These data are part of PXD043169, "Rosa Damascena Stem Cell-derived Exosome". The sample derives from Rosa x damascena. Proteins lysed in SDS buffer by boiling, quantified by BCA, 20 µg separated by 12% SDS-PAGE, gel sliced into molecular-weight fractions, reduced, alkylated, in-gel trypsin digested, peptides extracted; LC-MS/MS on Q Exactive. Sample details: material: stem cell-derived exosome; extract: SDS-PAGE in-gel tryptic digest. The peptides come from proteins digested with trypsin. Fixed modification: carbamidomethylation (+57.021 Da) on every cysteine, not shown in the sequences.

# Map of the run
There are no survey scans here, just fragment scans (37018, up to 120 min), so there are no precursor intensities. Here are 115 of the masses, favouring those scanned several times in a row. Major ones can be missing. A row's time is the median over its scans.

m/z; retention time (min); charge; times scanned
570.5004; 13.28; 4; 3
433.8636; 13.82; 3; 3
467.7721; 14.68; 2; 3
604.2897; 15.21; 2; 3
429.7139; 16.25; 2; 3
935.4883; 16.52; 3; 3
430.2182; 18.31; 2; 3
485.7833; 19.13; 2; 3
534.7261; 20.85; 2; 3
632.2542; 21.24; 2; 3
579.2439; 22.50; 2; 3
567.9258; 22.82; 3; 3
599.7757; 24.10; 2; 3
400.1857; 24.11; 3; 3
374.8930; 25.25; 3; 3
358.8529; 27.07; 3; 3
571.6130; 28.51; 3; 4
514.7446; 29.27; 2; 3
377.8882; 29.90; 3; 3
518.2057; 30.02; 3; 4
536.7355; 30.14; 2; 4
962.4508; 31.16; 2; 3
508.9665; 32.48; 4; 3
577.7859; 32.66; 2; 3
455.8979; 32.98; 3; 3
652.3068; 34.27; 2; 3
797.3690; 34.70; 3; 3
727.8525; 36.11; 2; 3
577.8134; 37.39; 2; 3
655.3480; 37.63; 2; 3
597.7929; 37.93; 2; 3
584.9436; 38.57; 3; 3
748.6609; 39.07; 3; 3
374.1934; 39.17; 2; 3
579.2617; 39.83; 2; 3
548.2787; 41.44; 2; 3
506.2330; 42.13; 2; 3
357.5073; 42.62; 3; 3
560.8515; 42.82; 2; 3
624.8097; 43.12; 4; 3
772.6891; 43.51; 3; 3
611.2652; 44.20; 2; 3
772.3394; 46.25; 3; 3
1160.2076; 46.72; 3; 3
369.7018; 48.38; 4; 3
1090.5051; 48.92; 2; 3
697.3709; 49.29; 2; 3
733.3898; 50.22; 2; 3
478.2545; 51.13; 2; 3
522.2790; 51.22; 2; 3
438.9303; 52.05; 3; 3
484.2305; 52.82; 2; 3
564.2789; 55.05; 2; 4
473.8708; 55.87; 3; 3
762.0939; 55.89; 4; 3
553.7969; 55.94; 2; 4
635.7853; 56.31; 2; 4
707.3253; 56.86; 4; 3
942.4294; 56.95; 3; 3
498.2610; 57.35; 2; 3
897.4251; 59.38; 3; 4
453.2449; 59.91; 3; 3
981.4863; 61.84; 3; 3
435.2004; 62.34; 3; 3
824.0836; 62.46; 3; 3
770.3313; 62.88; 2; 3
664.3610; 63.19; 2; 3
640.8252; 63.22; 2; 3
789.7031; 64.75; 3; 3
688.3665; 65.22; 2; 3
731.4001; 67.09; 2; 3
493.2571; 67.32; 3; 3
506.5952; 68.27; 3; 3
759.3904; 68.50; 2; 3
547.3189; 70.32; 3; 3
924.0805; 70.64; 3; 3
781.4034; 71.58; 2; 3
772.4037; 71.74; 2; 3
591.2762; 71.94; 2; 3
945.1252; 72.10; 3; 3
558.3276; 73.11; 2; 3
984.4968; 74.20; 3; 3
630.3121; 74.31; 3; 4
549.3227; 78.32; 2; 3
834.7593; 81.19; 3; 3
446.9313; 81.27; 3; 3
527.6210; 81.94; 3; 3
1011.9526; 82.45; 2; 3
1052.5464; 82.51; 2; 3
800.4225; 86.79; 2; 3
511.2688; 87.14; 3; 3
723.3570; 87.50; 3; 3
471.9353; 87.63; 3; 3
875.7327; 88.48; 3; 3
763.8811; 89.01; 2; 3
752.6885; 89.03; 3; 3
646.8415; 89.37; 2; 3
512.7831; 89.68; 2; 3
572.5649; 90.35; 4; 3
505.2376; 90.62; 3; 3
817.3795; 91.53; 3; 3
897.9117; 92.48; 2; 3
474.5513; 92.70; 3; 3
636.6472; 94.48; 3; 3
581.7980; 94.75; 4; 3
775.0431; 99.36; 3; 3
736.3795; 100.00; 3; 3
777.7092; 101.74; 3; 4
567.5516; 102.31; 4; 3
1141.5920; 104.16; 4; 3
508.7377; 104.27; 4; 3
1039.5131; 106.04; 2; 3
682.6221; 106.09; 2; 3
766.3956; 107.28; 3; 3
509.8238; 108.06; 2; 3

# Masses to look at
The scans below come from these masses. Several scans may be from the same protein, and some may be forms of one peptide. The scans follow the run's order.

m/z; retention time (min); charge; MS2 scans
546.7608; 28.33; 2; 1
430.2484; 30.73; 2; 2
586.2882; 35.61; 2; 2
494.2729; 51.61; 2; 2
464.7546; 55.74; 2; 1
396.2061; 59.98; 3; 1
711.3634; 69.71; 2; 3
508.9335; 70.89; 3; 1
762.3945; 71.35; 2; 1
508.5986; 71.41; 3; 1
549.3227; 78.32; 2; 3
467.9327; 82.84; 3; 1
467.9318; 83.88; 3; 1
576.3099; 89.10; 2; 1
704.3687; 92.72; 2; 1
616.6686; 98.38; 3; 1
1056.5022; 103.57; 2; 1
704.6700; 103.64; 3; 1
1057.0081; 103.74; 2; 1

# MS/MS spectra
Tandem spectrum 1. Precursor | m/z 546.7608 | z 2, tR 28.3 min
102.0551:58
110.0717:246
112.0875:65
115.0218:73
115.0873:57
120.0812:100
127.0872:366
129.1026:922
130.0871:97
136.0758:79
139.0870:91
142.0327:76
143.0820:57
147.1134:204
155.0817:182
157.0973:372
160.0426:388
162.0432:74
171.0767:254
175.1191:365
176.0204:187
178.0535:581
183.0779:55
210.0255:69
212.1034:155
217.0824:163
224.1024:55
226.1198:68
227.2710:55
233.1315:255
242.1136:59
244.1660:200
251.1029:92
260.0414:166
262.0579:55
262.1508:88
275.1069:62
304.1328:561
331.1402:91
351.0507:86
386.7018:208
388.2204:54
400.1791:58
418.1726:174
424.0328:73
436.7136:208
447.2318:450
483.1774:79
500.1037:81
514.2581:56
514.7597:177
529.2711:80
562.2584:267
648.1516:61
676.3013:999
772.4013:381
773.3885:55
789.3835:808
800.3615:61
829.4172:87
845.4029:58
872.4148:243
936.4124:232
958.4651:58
Call: GVM[Oxidation]LNDGQSR
Probability: 0.99
Close rivals: none
From: Alcohol dehydrogenase (RchiOBHm_Chr6g0277321, A0A2P6PSG7, Rosa chinensis)
Peak assignments: imm(R-NH3) = 112.0875, a2 = 129.1026, b2-H2O = 139.0870, b2 = 157.0973, y1 = 175.1191, y2 = 262.1508, b3 = 304.1328, y4 = 447.2318, prec-CH4SO²⁺ = 514.7597, y5 = 562.2584, y6 = 676.3013, y7 = 789.3835, y8 = 936.4124

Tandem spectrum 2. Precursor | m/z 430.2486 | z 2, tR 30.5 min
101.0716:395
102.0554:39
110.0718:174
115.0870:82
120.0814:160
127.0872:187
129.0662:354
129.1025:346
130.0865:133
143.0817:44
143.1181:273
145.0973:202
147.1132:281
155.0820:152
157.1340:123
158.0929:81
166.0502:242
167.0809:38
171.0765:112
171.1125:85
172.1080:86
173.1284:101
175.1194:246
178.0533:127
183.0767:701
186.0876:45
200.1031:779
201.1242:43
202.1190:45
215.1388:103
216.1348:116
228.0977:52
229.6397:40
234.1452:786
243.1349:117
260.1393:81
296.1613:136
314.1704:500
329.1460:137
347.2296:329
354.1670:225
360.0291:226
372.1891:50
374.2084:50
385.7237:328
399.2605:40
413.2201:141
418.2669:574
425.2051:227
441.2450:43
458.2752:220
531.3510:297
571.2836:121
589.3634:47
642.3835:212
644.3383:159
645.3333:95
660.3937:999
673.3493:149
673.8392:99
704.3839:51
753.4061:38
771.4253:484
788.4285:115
Call: AQEIAISK
Probability: 0.99
Close rivals: none
From: Beta-hexosaminidase (RchiOBHm_Chr1g0365681, A0A2P6SK26, Rosa chinensis)
Peak assignments: imm(Q) = 101.0716, imm(E) = 102.0554, y1-H2O = 129.1025, y1-NH3 = 130.0865, y1 = 147.1132, a2 = 172.1080, b2-NH3 = 183.0767, b2 = 200.1031, y4-NH3²⁺ = 201.1242, internal EI-CO = 215.1388, y2-H2O = 216.1348, y2 = 234.1452, internal EI = 243.1349, internal EIA-H2O = 296.1613, internal EIA = 314.1704, b3 = 329.1460, y3 = 347.2296, y7-H2O²⁺ = 385.7237, y4 = 418.2669, b4-NH3 = 425.2051, y5 = 531.3510, y6-H2O = 642.3835, y6 = 660.3937, y7-NH3 = 771.4253

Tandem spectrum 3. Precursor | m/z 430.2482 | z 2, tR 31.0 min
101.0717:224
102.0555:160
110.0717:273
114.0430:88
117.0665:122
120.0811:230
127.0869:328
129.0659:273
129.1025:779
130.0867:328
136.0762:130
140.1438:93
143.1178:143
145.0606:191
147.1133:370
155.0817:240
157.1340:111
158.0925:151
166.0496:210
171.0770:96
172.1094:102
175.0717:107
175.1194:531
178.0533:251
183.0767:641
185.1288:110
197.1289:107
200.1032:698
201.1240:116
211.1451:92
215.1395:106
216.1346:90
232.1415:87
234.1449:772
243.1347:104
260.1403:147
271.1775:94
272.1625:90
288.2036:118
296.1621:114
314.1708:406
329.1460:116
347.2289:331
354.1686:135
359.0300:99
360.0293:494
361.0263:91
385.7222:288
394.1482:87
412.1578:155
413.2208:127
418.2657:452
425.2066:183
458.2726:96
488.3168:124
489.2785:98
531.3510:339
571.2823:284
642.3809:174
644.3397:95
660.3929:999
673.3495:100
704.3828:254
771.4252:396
Same precursor as scan 2. Recurring here: that scan's b2, b3, y1, y2, y3, y4, y5 and y6.
Call: AQEIAISK
Probability: 0.99
Close rivals: none
From: Beta-hexosaminidase (RchiOBHm_Chr1g0365681, A0A2P6SK26, Rosa chinensis)
Peak assignments: imm(Q) = 101.0717, imm(E) = 102.0555, y1-H2O = 129.1025, y1-NH3 = 130.0867, y1 = 147.1133, internal IA-CO = 157.1340, a2 = 172.1094, b2-NH3 = 183.0767, internal IA = 185.1288, b2 = 200.1032, y4-NH3²⁺ = 201.1240, internal EI-CO = 215.1395, y2-H2O = 216.1346, y2 = 234.1449, internal EI = 243.1347, internal AIS = 272.1625, internal EIA-H2O = 296.1621, internal EIA = 314.1708, b3 = 329.1460, y3 = 347.2289, y7-H2O²⁺ = 385.7222, y4 = 418.2657, b4-NH3 = 425.2066, y5 = 531.3510, y6-H2O = 642.3809, y6 = 660.3929, y7-NH3 = 771.4252

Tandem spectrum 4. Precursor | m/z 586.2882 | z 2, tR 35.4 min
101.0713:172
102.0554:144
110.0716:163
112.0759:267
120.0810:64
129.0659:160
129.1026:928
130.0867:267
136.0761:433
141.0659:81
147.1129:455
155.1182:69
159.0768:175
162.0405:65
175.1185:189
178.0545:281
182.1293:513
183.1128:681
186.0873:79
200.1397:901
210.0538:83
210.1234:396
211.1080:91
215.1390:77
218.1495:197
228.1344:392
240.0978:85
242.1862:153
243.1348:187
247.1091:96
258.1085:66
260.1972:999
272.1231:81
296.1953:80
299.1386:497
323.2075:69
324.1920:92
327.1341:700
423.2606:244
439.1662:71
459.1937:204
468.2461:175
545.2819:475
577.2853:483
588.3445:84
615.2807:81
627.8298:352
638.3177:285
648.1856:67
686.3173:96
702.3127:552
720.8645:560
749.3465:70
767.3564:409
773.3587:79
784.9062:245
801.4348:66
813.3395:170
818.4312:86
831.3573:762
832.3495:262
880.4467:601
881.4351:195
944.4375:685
Call: QVIESM[Oxidation]SYAK
Probability: 0.99
Close rivals: none
From: Beta-hexosaminidase (RchiOBHm_Chr1g0365681, A0A2P6SK26, Rosa chinensis)
Peak assignments: a1 = 101.0713, imm(E) = 102.0554, y1-H2O = 129.1026, y1-NH3 = 130.0867, imm(Y) = 136.0761, y1 = 147.1129, a2 = 200.1397, b2-H2O = 210.1234, b2-NH3 = 211.1080, y2 = 218.1495, b2 = 228.1344, y5-H2O²⁺ = 299.1386, b3-H2O = 323.2075, b3-NH3 = 324.1920, y4 = 468.2461, prec-H2O²⁺ = 577.2853, y5 = 615.2807, y6-CH4SO = 638.3177, b6-H2O = 686.3173, y6 = 702.3127, y7-CH4SO = 767.3564, y7-H2O = 813.3395, y7 = 831.3573, y8-CH4SO = 880.4467, y8 = 944.4375

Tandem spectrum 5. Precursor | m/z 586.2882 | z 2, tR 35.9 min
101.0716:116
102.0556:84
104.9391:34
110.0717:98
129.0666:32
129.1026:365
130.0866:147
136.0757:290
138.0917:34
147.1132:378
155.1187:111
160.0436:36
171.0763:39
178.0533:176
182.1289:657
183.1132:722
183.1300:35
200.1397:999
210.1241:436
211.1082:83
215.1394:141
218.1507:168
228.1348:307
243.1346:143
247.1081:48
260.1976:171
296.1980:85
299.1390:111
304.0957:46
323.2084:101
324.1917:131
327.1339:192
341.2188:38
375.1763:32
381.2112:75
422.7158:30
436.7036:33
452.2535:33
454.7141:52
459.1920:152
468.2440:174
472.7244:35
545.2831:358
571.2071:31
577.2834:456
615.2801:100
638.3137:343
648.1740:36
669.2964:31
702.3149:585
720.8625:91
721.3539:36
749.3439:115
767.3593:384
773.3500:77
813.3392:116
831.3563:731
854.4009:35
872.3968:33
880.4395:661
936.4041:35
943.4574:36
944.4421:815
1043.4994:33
Same precursor as scan 4. Shared peaks include scan 4's b2, y1, y2, y4, y5, y6, y7 and y8.
Call: QVIESM[Oxidation]SYAK
Probability: 0.99
Close rivals: none
From: Beta-hexosaminidase (RchiOBHm_Chr1g0365681, A0A2P6SK26, Rosa chinensis)
Peak assignments: a1 = 101.0716, imm(E) = 102.0556, y1-H2O = 129.1026, y1-NH3 = 130.0866, imm(Y) = 136.0757, y1 = 147.1132, a2 = 200.1397, b2-H2O = 210.1241, b2-NH3 = 211.1082, internal IE-CO = 215.1394, y2 = 218.1507, b2 = 228.1348, internal IE = 243.1346, y5-H2O²⁺ = 299.1390, b3-H2O = 323.2084, b3-NH3 = 324.1917, b3 = 341.2188, y3 = 381.2112, b4-H2O = 452.2535, y4 = 468.2440, y8²⁺ = 472.7244, prec-H2O²⁺ = 577.2834, y5 = 615.2801, y6-CH4SO = 638.3137, y6 = 702.3149, y7-CH4SO = 767.3593, b7-H2O = 773.3500, y7-H2O = 813.3392, y7 = 831.3563, y8-CH4SO = 880.4395, y8 = 944.4421

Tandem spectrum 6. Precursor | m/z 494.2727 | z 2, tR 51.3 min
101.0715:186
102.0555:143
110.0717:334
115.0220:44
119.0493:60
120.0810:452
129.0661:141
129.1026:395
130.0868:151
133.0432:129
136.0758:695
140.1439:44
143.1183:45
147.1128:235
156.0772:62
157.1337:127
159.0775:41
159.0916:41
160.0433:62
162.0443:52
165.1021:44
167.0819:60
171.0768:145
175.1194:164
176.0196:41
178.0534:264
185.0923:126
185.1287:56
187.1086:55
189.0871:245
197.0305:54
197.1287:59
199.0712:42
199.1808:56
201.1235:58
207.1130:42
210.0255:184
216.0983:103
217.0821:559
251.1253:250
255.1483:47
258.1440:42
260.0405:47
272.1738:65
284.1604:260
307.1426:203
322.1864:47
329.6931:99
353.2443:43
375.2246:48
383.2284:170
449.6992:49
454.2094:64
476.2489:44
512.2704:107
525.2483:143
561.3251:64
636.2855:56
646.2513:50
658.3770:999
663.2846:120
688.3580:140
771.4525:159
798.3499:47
Call: TDIPSVVEK
Probability: 0.99
Close rivals: none
From: Alcohol dehydrogenase (RchiOBHm_Chr6g0277321, A0A2P6PSG7, Rosa chinensis)
Peak assignments: imm(E) = 102.0555, y1-H2O = 129.1026, y1-NH3 = 130.0868, y1 = 147.1128, a2 = 189.0871, b2-H2O = 199.0712, b2 = 217.0821, y2-H2O = 258.1440, internal PSV = 284.1604, y6²⁺ = 329.6931, y3 = 375.2246, internal PSVV = 383.2284, internal PSVVE = 512.2704, y5 = 561.3251, y6 = 658.3770

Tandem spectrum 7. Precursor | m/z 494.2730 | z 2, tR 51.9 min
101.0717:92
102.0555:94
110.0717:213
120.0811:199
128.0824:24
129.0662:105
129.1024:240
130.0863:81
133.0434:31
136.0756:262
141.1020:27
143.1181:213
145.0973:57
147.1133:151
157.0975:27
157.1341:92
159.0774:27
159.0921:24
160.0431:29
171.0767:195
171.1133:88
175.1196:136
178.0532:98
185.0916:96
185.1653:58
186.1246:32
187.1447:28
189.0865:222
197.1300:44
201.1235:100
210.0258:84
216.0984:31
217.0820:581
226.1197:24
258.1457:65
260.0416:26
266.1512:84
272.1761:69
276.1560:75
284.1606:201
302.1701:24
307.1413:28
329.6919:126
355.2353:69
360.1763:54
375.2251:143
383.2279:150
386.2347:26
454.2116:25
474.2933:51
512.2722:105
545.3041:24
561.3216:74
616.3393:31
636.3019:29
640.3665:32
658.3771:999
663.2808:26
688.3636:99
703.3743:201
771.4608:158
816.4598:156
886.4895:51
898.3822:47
The same precursor as scan 6. Recurring here: scan 6's b2, y1, y3, y5, y6 and y6²⁺.
Call: TDIPSVVEK
Probability: 0.99
Close rivals: none
From: Alcohol dehydrogenase (RchiOBHm_Chr6g0277321, A0A2P6PSG7, Rosa chinensis)
Peak assignments: imm(E) = 102.0555, y1-H2O = 129.1024, y1-NH3 = 130.0863, y1 = 147.1133, internal PS-CO = 157.0975, internal PS = 185.0916, a2 = 189.0865, b2 = 217.0820, y2-H2O = 258.1457, internal PSV-H2O = 266.1512, y2 = 276.1560, internal PSV = 284.1606, a3 = 302.1701, y6²⁺ = 329.6919, y3 = 375.2251, internal PSVV = 383.2279, y7²⁺ = 386.2347, y4 = 474.2933, internal PSVVE = 512.2722, y5 = 561.3216, y6-H2O = 640.3665, y6 = 658.3771, y7 = 771.4608, y8 = 886.4895

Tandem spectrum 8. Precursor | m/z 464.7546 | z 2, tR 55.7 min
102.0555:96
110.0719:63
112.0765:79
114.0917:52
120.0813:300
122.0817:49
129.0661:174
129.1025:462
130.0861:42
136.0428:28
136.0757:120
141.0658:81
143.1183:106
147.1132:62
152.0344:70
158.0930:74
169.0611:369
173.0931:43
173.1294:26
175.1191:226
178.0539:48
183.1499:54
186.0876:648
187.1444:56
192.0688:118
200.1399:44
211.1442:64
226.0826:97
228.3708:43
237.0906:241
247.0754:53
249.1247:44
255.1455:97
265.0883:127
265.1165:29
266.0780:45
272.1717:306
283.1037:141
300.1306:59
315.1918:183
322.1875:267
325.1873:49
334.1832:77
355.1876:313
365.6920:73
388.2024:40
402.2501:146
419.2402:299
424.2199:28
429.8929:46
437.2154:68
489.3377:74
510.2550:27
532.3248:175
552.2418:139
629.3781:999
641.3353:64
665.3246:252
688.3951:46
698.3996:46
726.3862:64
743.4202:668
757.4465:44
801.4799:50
Call: GQNPLFPR
Probability: 0.99
Close rivals: none
From: Alcohol dehydrogenase (RchiOBHm_Chr6g0277321, A0A2P6PSG7, Rosa chinensis)
Peak assignments: imm(F) = 120.0813, a2 = 158.0930, b2-NH3 = 169.0611, y1 = 175.1191, internal PL-CO = 183.1499, b2 = 186.0876, internal PL = 211.1442, y2-NH3 = 255.1455, y2 = 272.1717, b3-NH3 = 283.1037, b3 = 300.1306, y5²⁺ = 315.1918, internal NPL = 325.1873, y3 = 419.2402, y4 = 532.3248, y5 = 629.3781, y6 = 743.4202

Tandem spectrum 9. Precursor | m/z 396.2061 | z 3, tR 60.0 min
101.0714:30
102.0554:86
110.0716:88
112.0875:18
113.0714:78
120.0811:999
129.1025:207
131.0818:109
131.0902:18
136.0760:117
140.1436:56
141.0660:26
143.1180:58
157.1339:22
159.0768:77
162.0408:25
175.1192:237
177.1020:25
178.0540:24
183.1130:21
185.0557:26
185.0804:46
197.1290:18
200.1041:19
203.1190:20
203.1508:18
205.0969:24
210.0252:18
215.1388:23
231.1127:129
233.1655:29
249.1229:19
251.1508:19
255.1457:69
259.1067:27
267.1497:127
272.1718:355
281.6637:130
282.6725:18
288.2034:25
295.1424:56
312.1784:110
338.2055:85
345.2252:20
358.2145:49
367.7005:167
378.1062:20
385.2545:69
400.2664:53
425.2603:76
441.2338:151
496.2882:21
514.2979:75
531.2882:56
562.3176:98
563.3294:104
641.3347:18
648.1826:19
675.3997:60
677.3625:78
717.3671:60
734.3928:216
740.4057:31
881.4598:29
Call: GTFFGNYKPR
Probability: 0.99
Close rivals: none
From: Alcohol dehydrogenase (RchiOBHm_Chr6g0277321, A0A2P6PSG7, Rosa chinensis)
Peak assignments: imm(R-NH3) = 112.0875, imm(F) = 120.0811, a2 = 131.0818, imm(Y) = 136.0760, b2-H2O = 141.0660, b2 = 159.0768, y1 = 175.1192, internal FG-CO = 177.1020, internal FG = 205.0969, internal TF-H2O = 231.1127, internal TF = 249.1229, y2-NH3 = 255.1457, internal FF-CO = 267.1497, y2 = 272.1718, internal FF = 295.1424, y6²⁺ = 367.7005, y3 = 400.2664, y7²⁺ = 441.2338, y4 = 563.3294, y6-NH3 = 717.3671, y6 = 734.3928, y7 = 881.4598

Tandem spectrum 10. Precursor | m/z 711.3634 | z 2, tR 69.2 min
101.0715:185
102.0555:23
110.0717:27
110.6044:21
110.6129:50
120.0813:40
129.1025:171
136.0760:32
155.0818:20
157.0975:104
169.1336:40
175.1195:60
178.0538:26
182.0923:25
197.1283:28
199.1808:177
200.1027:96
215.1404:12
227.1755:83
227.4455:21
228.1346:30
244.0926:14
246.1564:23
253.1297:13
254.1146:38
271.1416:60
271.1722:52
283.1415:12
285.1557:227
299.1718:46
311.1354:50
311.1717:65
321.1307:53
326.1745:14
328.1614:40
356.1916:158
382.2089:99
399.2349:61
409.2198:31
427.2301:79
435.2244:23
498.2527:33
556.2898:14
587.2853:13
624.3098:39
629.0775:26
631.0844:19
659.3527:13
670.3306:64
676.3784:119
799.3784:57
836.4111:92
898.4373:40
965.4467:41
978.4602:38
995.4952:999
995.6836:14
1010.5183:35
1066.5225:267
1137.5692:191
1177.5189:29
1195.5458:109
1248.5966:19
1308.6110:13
Call: GVQAAPVENFYAR
Probability: 0.99
Close rivals: none
From: Beta-hexosaminidase (RchiOBHm_Chr1g0365681, A0A2P6SK26, Rosa chinensis)
Peak assignments: imm(Q) = 101.0715, imm(E) = 102.0555, imm(F) = 120.0813, a2 = 129.1025, imm(Y) = 136.0760, b2 = 157.0975, internal PV-CO = 169.1336, y1 = 175.1195, internal PV = 197.1283, internal QA = 200.1027, internal VQ = 228.1346, internal EN = 244.0926, y2 = 246.1564, internal QAA = 271.1416, b3 = 285.1557, internal VQA = 299.1718, b4 = 356.1916, a5 = 399.2349, y3 = 409.2198, b5 = 427.2301, y8²⁺ = 498.2527, y4 = 556.2898, internal PVENF = 587.2853, y11-H2O²⁺ = 624.3098, y5 = 670.3306, y6 = 799.3784, y7 = 898.4373, y8-NH3 = 978.4602, y8 = 995.4952, y9 = 1066.5225, y10 = 1137.5692, y11-NH3 = 1248.5966

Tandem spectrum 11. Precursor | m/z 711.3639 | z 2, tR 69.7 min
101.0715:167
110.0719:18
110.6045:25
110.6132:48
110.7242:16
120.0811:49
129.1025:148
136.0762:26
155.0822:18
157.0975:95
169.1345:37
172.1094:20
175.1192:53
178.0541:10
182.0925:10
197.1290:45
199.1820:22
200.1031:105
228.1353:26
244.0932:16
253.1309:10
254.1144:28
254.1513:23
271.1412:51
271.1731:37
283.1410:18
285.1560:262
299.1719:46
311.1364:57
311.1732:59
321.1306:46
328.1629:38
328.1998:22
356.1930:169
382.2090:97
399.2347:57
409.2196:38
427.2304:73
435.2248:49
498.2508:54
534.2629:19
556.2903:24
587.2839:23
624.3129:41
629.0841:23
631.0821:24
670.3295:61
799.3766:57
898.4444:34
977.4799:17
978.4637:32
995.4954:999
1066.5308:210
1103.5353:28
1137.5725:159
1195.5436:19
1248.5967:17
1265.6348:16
Same precursor as scan 10. The peaks in common include scan 10's y4, y5, y6, y7, y8, y8²⁺, y9 and y10.
Call: GVQAAPVENFYAR
Probability: 0.99
Close rivals: none
From: Beta-hexosaminidase (RchiOBHm_Chr1g0365681, A0A2P6SK26, Rosa chinensis)
Peak assignments: imm(Q) = 101.0715, imm(F) = 120.0811, a2 = 129.1025, imm(Y) = 136.0762, b2 = 157.0975, internal PV-CO = 169.1345, internal QA-CO = 172.1094, y1 = 175.1192, internal PV = 197.1290, internal QA = 200.1031, internal VQ = 228.1353, internal EN = 244.0932, internal QAA = 271.1412, b3 = 285.1560, internal VQA = 299.1719, a4 = 328.1998, b4 = 356.1930, a5 = 399.2347, y3 = 409.2196, b5 = 427.2304, y8²⁺ = 498.2508, y4 = 556.2903, internal PVENF = 587.2839, y11-H2O²⁺ = 624.3129, y5 = 670.3295, y6 = 799.3766, y7 = 898.4444, y8-H2O = 977.4799, y8-NH3 = 978.4637, y8 = 995.4954, y9 = 1066.5308, y10 = 1137.5725, y11-NH3 = 1248.5967, y11 = 1265.6348

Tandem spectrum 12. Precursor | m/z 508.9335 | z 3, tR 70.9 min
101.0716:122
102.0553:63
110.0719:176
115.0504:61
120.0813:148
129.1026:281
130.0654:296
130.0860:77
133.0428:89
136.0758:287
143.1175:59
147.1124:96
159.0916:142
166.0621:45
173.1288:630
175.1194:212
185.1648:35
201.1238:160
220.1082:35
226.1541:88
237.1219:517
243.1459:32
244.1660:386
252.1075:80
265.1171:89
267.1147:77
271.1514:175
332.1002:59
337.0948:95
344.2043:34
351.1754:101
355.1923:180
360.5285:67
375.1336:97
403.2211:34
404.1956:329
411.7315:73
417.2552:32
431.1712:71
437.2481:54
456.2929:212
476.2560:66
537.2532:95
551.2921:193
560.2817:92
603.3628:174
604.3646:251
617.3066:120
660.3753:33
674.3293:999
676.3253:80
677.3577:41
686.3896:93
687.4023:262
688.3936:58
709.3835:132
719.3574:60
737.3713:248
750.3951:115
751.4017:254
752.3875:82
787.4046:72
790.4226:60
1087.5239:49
Call: TVVHNWLGGGVCPK via the M+1 peak
Probability: 0.99
Close rivals: none
From: Beta-hexosaminidase (RchiOBHm_Chr1g0365681, A0A2P6SK26, Rosa chinensis)
Peak assignments: imm(H) = 110.0719, internal GG = 115.0504, y1-H2O = 129.1026, y1-NH3 = 130.0860, imm(C(cam)) = 133.0428, y1 = 147.1124, imm(W) = 159.0916, a2 = 173.1288, b2 = 201.1238, y2-H2O = 226.1541, y2 = 244.1660, internal HN = 252.1075, internal VHN = 351.1754, y3 = 404.1956, b4 = 437.2481, internal VHNW = 537.2532, b5 = 551.2921, y5 = 560.2817, y6 = 617.3066, y7 = 674.3293, b6-H2O = 719.3574, b6 = 737.3713, y8 = 787.4046, y10 = 1087.5239

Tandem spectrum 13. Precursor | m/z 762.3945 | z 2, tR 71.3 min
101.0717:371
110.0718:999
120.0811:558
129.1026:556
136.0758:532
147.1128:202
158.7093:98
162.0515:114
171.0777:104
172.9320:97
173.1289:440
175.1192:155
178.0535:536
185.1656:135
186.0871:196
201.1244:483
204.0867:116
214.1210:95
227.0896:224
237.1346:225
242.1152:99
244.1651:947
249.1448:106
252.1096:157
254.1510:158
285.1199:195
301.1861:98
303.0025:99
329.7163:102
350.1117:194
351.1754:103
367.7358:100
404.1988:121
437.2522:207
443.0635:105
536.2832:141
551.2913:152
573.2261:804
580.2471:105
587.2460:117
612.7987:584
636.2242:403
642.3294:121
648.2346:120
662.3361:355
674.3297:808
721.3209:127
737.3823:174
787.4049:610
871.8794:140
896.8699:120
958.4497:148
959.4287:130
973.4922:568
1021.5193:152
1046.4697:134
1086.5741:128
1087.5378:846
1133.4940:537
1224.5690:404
Call: TVVHNWLGGGVCPK
Probability: 0.99
Close rivals: none
From: Beta-hexosaminidase (RchiOBHm_Chr1g0365681, A0A2P6SK26, Rosa chinensis)
Peak assignments: imm(H) = 110.0718, y1-H2O = 129.1026, y1 = 147.1128, a2 = 173.1289, b2 = 201.1244, internal VH = 237.1346, y2 = 244.1651, internal HN = 252.1096, internal VHN = 351.1754, y3 = 404.1988, b4 = 437.2522, b5 = 551.2913, y11²⁺ = 612.7987, y12²⁺ = 662.3361, y7 = 674.3297, b6 = 737.3823, y8 = 787.4049, y9 = 973.4922, b10 = 1021.5193, y10 = 1087.5378

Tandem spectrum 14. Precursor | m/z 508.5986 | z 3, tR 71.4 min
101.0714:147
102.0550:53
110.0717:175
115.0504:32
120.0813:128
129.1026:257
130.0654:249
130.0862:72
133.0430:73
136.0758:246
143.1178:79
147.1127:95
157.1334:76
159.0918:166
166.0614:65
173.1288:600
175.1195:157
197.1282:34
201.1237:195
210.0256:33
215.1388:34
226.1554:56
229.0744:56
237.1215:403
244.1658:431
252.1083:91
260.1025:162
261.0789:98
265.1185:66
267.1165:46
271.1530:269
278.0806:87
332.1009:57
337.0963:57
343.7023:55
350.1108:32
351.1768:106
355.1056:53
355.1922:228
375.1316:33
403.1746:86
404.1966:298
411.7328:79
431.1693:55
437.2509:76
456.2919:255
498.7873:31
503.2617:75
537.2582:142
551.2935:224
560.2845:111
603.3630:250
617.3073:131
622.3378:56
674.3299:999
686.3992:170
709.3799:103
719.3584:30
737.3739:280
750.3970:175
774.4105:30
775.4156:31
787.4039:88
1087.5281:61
The same neutral mass as scan 13, in a different charge state and at about the same time. The peaks in common include that scan's b5, b6, y1, y2, y3, y7, y8 and y10.
Call: TVVHNWLGGGVCPK
Probability: 0.99
Close rivals: none
From: Beta-hexosaminidase (RchiOBHm_Chr1g0365681, A0A2P6SK26, Rosa chinensis)
Peak assignments: imm(H) = 110.0717, internal GG = 115.0504, y1-H2O = 129.1026, y1-NH3 = 130.0862, imm(C(cam)) = 133.0430, y1 = 147.1127, imm(W) = 159.0918, a2 = 173.1288, b2 = 201.1237, y2-H2O = 226.1554, y2 = 244.1658, internal HN = 252.1083, internal VHN = 351.1768, y3 = 404.1966, b4 = 437.2509, y4 = 503.2617, internal VHNW = 537.2582, b5 = 551.2935, y5 = 560.2845, y6 = 617.3073, y7 = 674.3299, a6 = 709.3799, b6-H2O = 719.3584, b6 = 737.3739, y8 = 787.4039, y10 = 1087.5281

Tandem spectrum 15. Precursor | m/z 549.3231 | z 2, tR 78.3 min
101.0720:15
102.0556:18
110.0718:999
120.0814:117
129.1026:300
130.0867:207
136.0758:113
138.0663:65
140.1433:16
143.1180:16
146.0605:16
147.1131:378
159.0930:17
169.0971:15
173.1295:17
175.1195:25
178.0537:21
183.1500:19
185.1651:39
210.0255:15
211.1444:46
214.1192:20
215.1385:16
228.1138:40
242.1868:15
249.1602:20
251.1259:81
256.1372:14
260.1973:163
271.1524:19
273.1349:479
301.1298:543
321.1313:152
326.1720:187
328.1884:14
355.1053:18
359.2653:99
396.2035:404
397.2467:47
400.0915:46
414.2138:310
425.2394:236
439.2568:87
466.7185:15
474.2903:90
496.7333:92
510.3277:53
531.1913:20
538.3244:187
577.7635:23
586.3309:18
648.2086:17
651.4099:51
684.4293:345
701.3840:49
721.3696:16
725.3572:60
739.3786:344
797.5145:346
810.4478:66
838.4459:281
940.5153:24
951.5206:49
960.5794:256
Call: HYLPIDVIK
Probability: 0.99
Close rivals: none
From: Beta-hexosaminidase (RchiOBHm_Chr1g0365681, A0A2P6SK26, Rosa chinensis)
Peak assignments: imm(H) = 110.0718, y1-H2O = 129.1026, y1-NH3 = 130.0867, imm(Y) = 136.0758, y1 = 147.1131, internal LP-CO = 183.1500, internal LP = 211.1444, y2-H2O = 242.1868, b4²⁺ = 256.1372, y2 = 260.1973, a2 = 273.1349, b2 = 301.1298, internal PID = 326.1720, internal IDV = 328.1884, y3 = 359.2653, b3-H2O = 396.2035, b3 = 414.2138, internal PIDV = 425.2394, internal LPID = 439.2568, y4 = 474.2903, internal PIDVI = 538.3244, y6 = 684.4293, b6-H2O = 721.3696, b6 = 739.3786, y7 = 797.5145, a7 = 810.4478, b7 = 838.4459, y8 = 960.5794

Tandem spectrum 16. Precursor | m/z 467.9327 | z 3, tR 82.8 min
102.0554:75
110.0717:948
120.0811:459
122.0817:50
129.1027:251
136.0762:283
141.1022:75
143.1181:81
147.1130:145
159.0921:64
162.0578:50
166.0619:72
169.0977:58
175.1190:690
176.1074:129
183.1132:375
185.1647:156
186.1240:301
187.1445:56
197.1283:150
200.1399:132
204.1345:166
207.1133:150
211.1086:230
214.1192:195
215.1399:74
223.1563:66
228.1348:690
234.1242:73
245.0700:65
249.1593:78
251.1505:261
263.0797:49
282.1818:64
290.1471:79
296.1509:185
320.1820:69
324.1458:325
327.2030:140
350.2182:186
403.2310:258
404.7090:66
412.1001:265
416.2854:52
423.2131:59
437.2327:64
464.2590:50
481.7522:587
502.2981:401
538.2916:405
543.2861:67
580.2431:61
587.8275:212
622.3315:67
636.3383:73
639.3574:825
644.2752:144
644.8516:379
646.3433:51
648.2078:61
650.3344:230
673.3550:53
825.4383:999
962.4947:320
Call: LNVLHWHVIDR
Probability: 0.99
Close rivals: none
From: Beta-hexosaminidase (RchiOBHm_Chr1g0365681, A0A2P6SK26, Rosa chinensis)
Peak assignments: imm(H) = 110.0717, imm(W) = 159.0921, y1 = 175.1190, internal NV-CO = 186.1240, a2 = 200.1399, b2-NH3 = 211.1086, internal NV = 214.1192, internal LH-CO = 223.1563, b2 = 228.1348, internal LH = 251.1505, y2 = 290.1471, internal HW-CO = 296.1509, y5²⁺ = 320.1820, internal HW = 324.1458, b3 = 327.2030, internal VLH = 350.2182, y3 = 403.2310, y6-NH3²⁺ = 404.7090, internal WHV = 423.2131, internal LHW = 437.2327, internal NVLH = 464.2590, y7²⁺ = 481.7522, y4 = 502.2981, y8²⁺ = 538.2916, y9²⁺ = 587.8275, y5-NH3 = 622.3315, y10-NH3²⁺ = 636.3383, y5 = 639.3574, y10²⁺ = 644.8516, y6 = 825.4383, y7 = 962.4947

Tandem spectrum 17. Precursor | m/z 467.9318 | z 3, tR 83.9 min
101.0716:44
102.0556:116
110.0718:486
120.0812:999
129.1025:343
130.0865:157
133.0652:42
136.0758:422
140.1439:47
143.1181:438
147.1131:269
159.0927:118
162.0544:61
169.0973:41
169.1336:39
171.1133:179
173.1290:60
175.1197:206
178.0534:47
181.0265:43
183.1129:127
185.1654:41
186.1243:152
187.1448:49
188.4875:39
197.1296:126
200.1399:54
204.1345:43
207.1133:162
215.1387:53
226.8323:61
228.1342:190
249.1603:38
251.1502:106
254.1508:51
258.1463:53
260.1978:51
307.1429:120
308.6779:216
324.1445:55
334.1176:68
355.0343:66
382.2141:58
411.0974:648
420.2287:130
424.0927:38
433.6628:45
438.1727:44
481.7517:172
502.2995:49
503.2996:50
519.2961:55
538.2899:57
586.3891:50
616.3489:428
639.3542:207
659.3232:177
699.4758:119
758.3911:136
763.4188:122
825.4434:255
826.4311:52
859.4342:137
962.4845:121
Same precursor as scan 16. Recurring here: scan 16's b2, y1, y4, y5, y6, y7, y7²⁺ and y8²⁺.
Call: LNVLHWHVIDR
Probability: 0.99
Close rivals: none
From: Beta-hexosaminidase (RchiOBHm_Chr1g0365681, A0A2P6SK26, Rosa chinensis)
Peak assignments: imm(H) = 110.0718, imm(W) = 159.0927, y1 = 175.1197, a2 = 200.1399, b2 = 228.1342, b6²⁺ = 382.2141, y7²⁺ = 481.7517, y4 = 502.2995, y8²⁺ = 538.2899, y5 = 639.3542, b6 = 763.4188, y6 = 825.4434, y7 = 962.4845

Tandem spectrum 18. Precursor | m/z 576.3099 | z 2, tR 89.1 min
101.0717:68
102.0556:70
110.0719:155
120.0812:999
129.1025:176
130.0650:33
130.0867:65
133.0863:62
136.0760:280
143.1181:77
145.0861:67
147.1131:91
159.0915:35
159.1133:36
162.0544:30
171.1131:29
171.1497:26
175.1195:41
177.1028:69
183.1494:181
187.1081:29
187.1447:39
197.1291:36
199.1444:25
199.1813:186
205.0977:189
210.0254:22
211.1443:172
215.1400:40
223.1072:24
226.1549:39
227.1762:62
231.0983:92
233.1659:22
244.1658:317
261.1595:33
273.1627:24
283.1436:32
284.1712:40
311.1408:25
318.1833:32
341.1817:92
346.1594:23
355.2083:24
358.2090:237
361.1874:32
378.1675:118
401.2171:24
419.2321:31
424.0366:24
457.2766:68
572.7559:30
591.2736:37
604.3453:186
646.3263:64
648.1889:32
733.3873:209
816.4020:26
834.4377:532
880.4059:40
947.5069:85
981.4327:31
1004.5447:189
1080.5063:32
Call: FGITEFVNPK
Probability: 0.99
Close rivals: none
From: Alcohol dehydrogenase (RchiOBHm_Chr6g0277321, A0A2P6PSG7, Rosa chinensis)
Peak assignments: imm(E) = 102.0556, imm(F) = 120.0812, y1-H2O = 129.1025, y1-NH3 = 130.0867, internal GI-CO = 143.1181, y1 = 147.1131, internal GI = 171.1131, a2 = 177.1028, internal IT-CO = 187.1447, internal IT-H2O = 197.1291, b2 = 205.0977, internal IT = 215.1400, y2-H2O = 226.1549, internal TE = 231.0983, y2 = 244.1658, b3 = 318.1833, y3-NH3 = 341.1817, y3 = 358.2090, internal FVN = 361.1874, internal TEF = 378.1675, b4-H2O = 401.2171, b4 = 419.2321, y4 = 457.2766, y5 = 604.3453, y6 = 733.3873, y7 = 834.4377, y9 = 1004.5447

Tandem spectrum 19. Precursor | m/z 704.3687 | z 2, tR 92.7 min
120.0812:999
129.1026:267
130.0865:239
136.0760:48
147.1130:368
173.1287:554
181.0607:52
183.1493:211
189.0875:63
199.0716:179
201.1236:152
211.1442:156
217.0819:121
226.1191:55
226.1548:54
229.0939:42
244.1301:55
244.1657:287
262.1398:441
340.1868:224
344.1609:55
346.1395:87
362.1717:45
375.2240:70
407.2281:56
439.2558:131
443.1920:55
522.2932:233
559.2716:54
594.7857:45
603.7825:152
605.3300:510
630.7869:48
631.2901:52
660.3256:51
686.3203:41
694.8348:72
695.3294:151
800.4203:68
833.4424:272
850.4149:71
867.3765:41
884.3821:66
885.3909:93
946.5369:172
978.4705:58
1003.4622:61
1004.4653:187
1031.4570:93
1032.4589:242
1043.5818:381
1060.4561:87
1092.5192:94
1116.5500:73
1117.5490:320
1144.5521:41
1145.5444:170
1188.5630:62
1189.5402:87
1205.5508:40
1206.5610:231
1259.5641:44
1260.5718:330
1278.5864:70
Call: ESFPLEVPTYPK via the M+1 peak
Probability: 0.99
Close rivals: none
From: Beta-hexosaminidase (RchiOBHm_Chr1g0365681, A0A2P6SK26, Rosa chinensis)
Peak assignments: imm(F) = 120.0812, y1-H2O = 129.1026, y1-NH3 = 130.0865, imm(Y) = 136.0760, y1 = 147.1130, internal PL-CO = 183.1493, a2 = 189.0875, b2-H2O = 199.0716, internal PL = 211.1442, b2 = 217.0819, y2-H2O = 226.1548, y2 = 244.1657, internal PLE = 340.1868, internal PTY-H2O = 344.1609, b3-H2O = 346.1395, internal PTY = 362.1717, y3 = 407.2281, internal PLEV = 439.2558, b4-H2O = 443.1920, y9²⁺ = 522.2932, y5 = 605.3300, y7 = 833.4424, y9 = 1043.5818, b10-H2O = 1145.5444

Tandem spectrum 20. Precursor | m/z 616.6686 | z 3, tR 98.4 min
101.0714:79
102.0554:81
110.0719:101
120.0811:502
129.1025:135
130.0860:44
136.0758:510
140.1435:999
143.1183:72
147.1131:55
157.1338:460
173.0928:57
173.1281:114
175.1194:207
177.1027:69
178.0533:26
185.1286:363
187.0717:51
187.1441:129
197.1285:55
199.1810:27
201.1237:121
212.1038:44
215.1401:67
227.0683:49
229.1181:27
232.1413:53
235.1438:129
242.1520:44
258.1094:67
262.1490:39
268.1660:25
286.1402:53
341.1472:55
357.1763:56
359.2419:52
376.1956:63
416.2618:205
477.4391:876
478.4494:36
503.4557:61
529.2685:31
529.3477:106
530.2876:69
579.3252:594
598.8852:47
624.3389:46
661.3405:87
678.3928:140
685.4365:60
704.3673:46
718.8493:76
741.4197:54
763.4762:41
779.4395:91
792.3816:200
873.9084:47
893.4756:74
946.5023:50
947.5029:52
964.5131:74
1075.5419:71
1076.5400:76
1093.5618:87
Call: AIVGEATIEANTVYGALR
Probability: 0.99
Close rivals: none
From: Beta-hexosaminidase (RchiOBHm_Chr1g0365681, A0A2P6SK26, Rosa chinensis)
Peak assignments: imm(E) = 102.0554, imm(Y) = 136.0758, a2 = 157.1338, y1 = 175.1194, b2 = 185.1286, internal GAL = 242.1520, internal GEA = 258.1094, internal VGE = 286.1402, internal VGEA = 357.1763, y3 = 359.2419, y4 = 416.2618, y5 = 579.3252, b7-H2O = 624.3389, y6 = 678.3928, y7 = 779.4395, y8 = 893.4756, y9-H2O = 946.5023, y9-NH3 = 947.5029, y9 = 964.5131, y10-H2O = 1075.5419, y10-NH3 = 1076.5400, y10 = 1093.5618

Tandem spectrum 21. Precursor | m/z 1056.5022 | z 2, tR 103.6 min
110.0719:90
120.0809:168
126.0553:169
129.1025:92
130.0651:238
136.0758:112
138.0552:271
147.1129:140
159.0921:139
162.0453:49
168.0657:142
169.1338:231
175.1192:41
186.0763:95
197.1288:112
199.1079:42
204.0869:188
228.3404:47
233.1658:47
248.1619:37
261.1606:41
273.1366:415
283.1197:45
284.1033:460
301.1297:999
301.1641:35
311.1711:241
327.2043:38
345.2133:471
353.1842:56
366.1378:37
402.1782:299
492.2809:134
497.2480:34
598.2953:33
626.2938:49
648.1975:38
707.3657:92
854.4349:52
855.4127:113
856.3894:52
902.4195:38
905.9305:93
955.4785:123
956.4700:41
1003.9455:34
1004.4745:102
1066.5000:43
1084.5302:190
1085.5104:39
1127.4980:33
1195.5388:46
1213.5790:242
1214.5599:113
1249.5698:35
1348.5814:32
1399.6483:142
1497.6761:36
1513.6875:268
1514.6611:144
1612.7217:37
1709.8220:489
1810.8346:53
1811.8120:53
Call: NWTPVNWEETFNTFPTK via the M+1 peak
Probability: 0.99
Close rivals: none
From: Beta-hexosaminidase (RchiOBHm_Chr1g0365681, A0A2P6SK26, Rosa chinensis)
Peak assignments: imm(F) = 120.0809, y1-H2O = 129.1025, y1 = 147.1129, imm(W) = 159.0921, internal PV-CO = 169.1338, internal PV = 197.1288, internal TP = 199.1079, y2 = 248.1619, a2 = 273.1366, b2-H2O = 283.1197, b2-NH3 = 284.1033, b2 = 301.1297, internal PVN = 311.1711, y3-H2O = 327.2043, y3 = 345.2133, b3 = 402.1782, y4 = 492.2809, internal PVNW = 497.2480, b5 = 598.2953, internal PVNWE = 626.2938, y6 = 707.3657, y7 = 854.4349, y14²⁺ = 855.4127, y15²⁺ = 905.9305, y8 = 955.4785, y9-H2O = 1066.5000, y9 = 1084.5302, y10 = 1213.5790, y11 = 1399.6483, y12 = 1513.6875, y14 = 1709.8220, y15 = 1810.8346

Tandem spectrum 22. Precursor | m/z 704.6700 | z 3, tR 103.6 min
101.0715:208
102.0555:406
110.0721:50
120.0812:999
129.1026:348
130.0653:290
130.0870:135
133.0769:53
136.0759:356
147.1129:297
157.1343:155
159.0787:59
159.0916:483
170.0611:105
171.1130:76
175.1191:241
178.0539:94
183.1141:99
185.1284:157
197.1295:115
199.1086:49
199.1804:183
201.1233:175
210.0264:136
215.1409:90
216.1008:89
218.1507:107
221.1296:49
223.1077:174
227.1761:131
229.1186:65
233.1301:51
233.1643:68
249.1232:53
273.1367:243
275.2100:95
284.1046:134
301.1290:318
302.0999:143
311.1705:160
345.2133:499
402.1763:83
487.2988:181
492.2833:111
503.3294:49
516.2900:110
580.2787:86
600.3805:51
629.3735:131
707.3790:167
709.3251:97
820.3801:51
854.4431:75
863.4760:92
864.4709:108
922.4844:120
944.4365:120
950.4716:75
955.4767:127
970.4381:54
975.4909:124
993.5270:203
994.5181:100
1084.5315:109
Call: NWTPVNWEETFNTFPTK via the M+1 peak
Probability: 0.98
Close rivals: none
From: Beta-hexosaminidase (RchiOBHm_Chr1g0365681, A0A2P6SK26, Rosa chinensis)
Peak assignments: imm(E) = 102.0555, imm(F) = 120.0812, y1-H2O = 129.1026, y1-NH3 = 130.0870, y1 = 147.1129, imm(W) = 159.0916, a2 = 273.1367, b2-NH3 = 284.1046, b2 = 301.1290, internal PVN = 311.1705, y3 = 345.2133, b3 = 402.1763, y4 = 492.2833, b5-H2O = 580.2787, y6 = 707.3790, y7 = 854.4431, y8 = 955.4767, y9 = 1084.5315

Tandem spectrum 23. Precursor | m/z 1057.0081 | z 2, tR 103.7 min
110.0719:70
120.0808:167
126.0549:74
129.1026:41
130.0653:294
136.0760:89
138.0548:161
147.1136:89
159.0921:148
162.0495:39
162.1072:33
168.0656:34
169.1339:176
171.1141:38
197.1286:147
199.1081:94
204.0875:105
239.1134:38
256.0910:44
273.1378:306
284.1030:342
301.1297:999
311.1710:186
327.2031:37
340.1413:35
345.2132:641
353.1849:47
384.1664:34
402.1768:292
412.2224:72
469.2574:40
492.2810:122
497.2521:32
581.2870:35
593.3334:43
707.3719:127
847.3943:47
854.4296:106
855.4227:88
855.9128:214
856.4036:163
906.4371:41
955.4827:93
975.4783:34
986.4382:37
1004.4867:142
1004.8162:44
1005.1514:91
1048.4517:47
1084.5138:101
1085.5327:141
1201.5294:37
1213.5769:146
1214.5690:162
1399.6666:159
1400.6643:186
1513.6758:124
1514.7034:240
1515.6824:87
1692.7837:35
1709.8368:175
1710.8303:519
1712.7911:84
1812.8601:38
Call: NWTPVNWEETFNTFPTK via the M+2 peak
Probability: 0.90
Close rivals: none
From: Beta-hexosaminidase (RchiOBHm_Chr1g0365681, A0A2P6SK26, Rosa chinensis)
Peak assignments: imm(F) = 120.0808, y1-H2O = 129.1026, y1 = 147.1136, imm(W) = 159.0921, internal PV-CO = 169.1339, internal TP-CO = 171.1141, internal PV = 197.1286, internal TP = 199.1081, a2 = 273.1378, b2-NH3 = 284.1030, b2 = 301.1297, internal PVN = 311.1710, y3-H2O = 327.2031, y3 = 345.2132, b3-H2O = 384.1664, b3 = 402.1768, internal TPVN = 412.2224, y4 = 492.2810, internal PVNW = 497.2521, y5 = 593.3334, y6 = 707.3719, y7 = 854.4296, y14²⁺ = 855.4227, y8 = 955.4827, y9 = 1084.5138, y10 = 1213.5769, y11 = 1399.6666, y11+i = 1400.6643, y12 = 1513.6758, y14-NH3 = 1692.7837, y14 = 1709.8368, y14+i = 1710.8303

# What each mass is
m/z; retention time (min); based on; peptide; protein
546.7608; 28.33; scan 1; GVM[Oxidation]LNDGQSR; Alcohol dehydrogenase (A0A2P6PSG7)
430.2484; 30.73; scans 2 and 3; AQEIAISK; Beta-hexosaminidase (A0A2P6SK26)
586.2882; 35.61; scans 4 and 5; QVIESM[Oxidation]SYAK; Beta-hexosaminidase (A0A2P6SK26)
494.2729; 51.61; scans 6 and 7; TDIPSVVEK; Alcohol dehydrogenase (A0A2P6PSG7)
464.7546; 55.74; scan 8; GQNPLFPR; Alcohol dehydrogenase (A0A2P6PSG7)
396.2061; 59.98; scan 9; GTFFGNYKPR; Alcohol dehydrogenase (A0A2P6PSG7)
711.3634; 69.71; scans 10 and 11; GVQAAPVENFYAR; Beta-hexosaminidase (A0A2P6SK26)
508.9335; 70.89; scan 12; TVVHNWLGGGVCPK via the M+1 peak; Beta-hexosaminidase (A0A2P6SK26)
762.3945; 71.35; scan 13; TVVHNWLGGGVCPK; Beta-hexosaminidase (A0A2P6SK26)
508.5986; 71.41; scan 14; TVVHNWLGGGVCPK; Beta-hexosaminidase (A0A2P6SK26)
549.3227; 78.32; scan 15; HYLPIDVIK; Beta-hexosaminidase (A0A2P6SK26)
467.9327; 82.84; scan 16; LNVLHWHVIDR; Beta-hexosaminidase (A0A2P6SK26)
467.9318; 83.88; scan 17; LNVLHWHVIDR; Beta-hexosaminidase (A0A2P6SK26)
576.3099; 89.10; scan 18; FGITEFVNPK; Alcohol dehydrogenase (A0A2P6PSG7)
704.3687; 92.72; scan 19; ESFPLEVPTYPK via the M+1 peak; Beta-hexosaminidase (A0A2P6SK26)
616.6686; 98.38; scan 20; AIVGEATIEANTVYGALR; Beta-hexosaminidase (A0A2P6SK26)
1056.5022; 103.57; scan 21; NWTPVNWEETFNTFPTK via the M+1 peak; Beta-hexosaminidase (A0A2P6SK26)
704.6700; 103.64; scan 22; NWTPVNWEETFNTFPTK via the M+1 peak; Beta-hexosaminidase (A0A2P6SK26)
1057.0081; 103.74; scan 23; NWTPVNWEETFNTFPTK via the M+2 peak; Beta-hexosaminidase (A0A2P6SK26)

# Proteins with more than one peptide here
- Scans 1, 6, 7, 8, 9 and 18: 5 peptides of Alcohol dehydrogenase (RchiOBHm_Chr6g0277321, A0A2P6PSG7, Rosa chinensis). These scans cover residues 59-66, 124-133, 239-248 and 320-338 of its 380 residues.
- Scans 2, 3, 4, 5, 10, 11, 12, 13, 14, 15, 16, 17, 19, 20, 21, 22 and 23: 9 peptides of Beta-hexosaminidase (RchiOBHm_Chr1g0365681, A0A2P6SK26, Rosa chinensis). These scans cover residues 130-147, 192-233, 361-385, 390-403 and 512-524 of its 536 residues.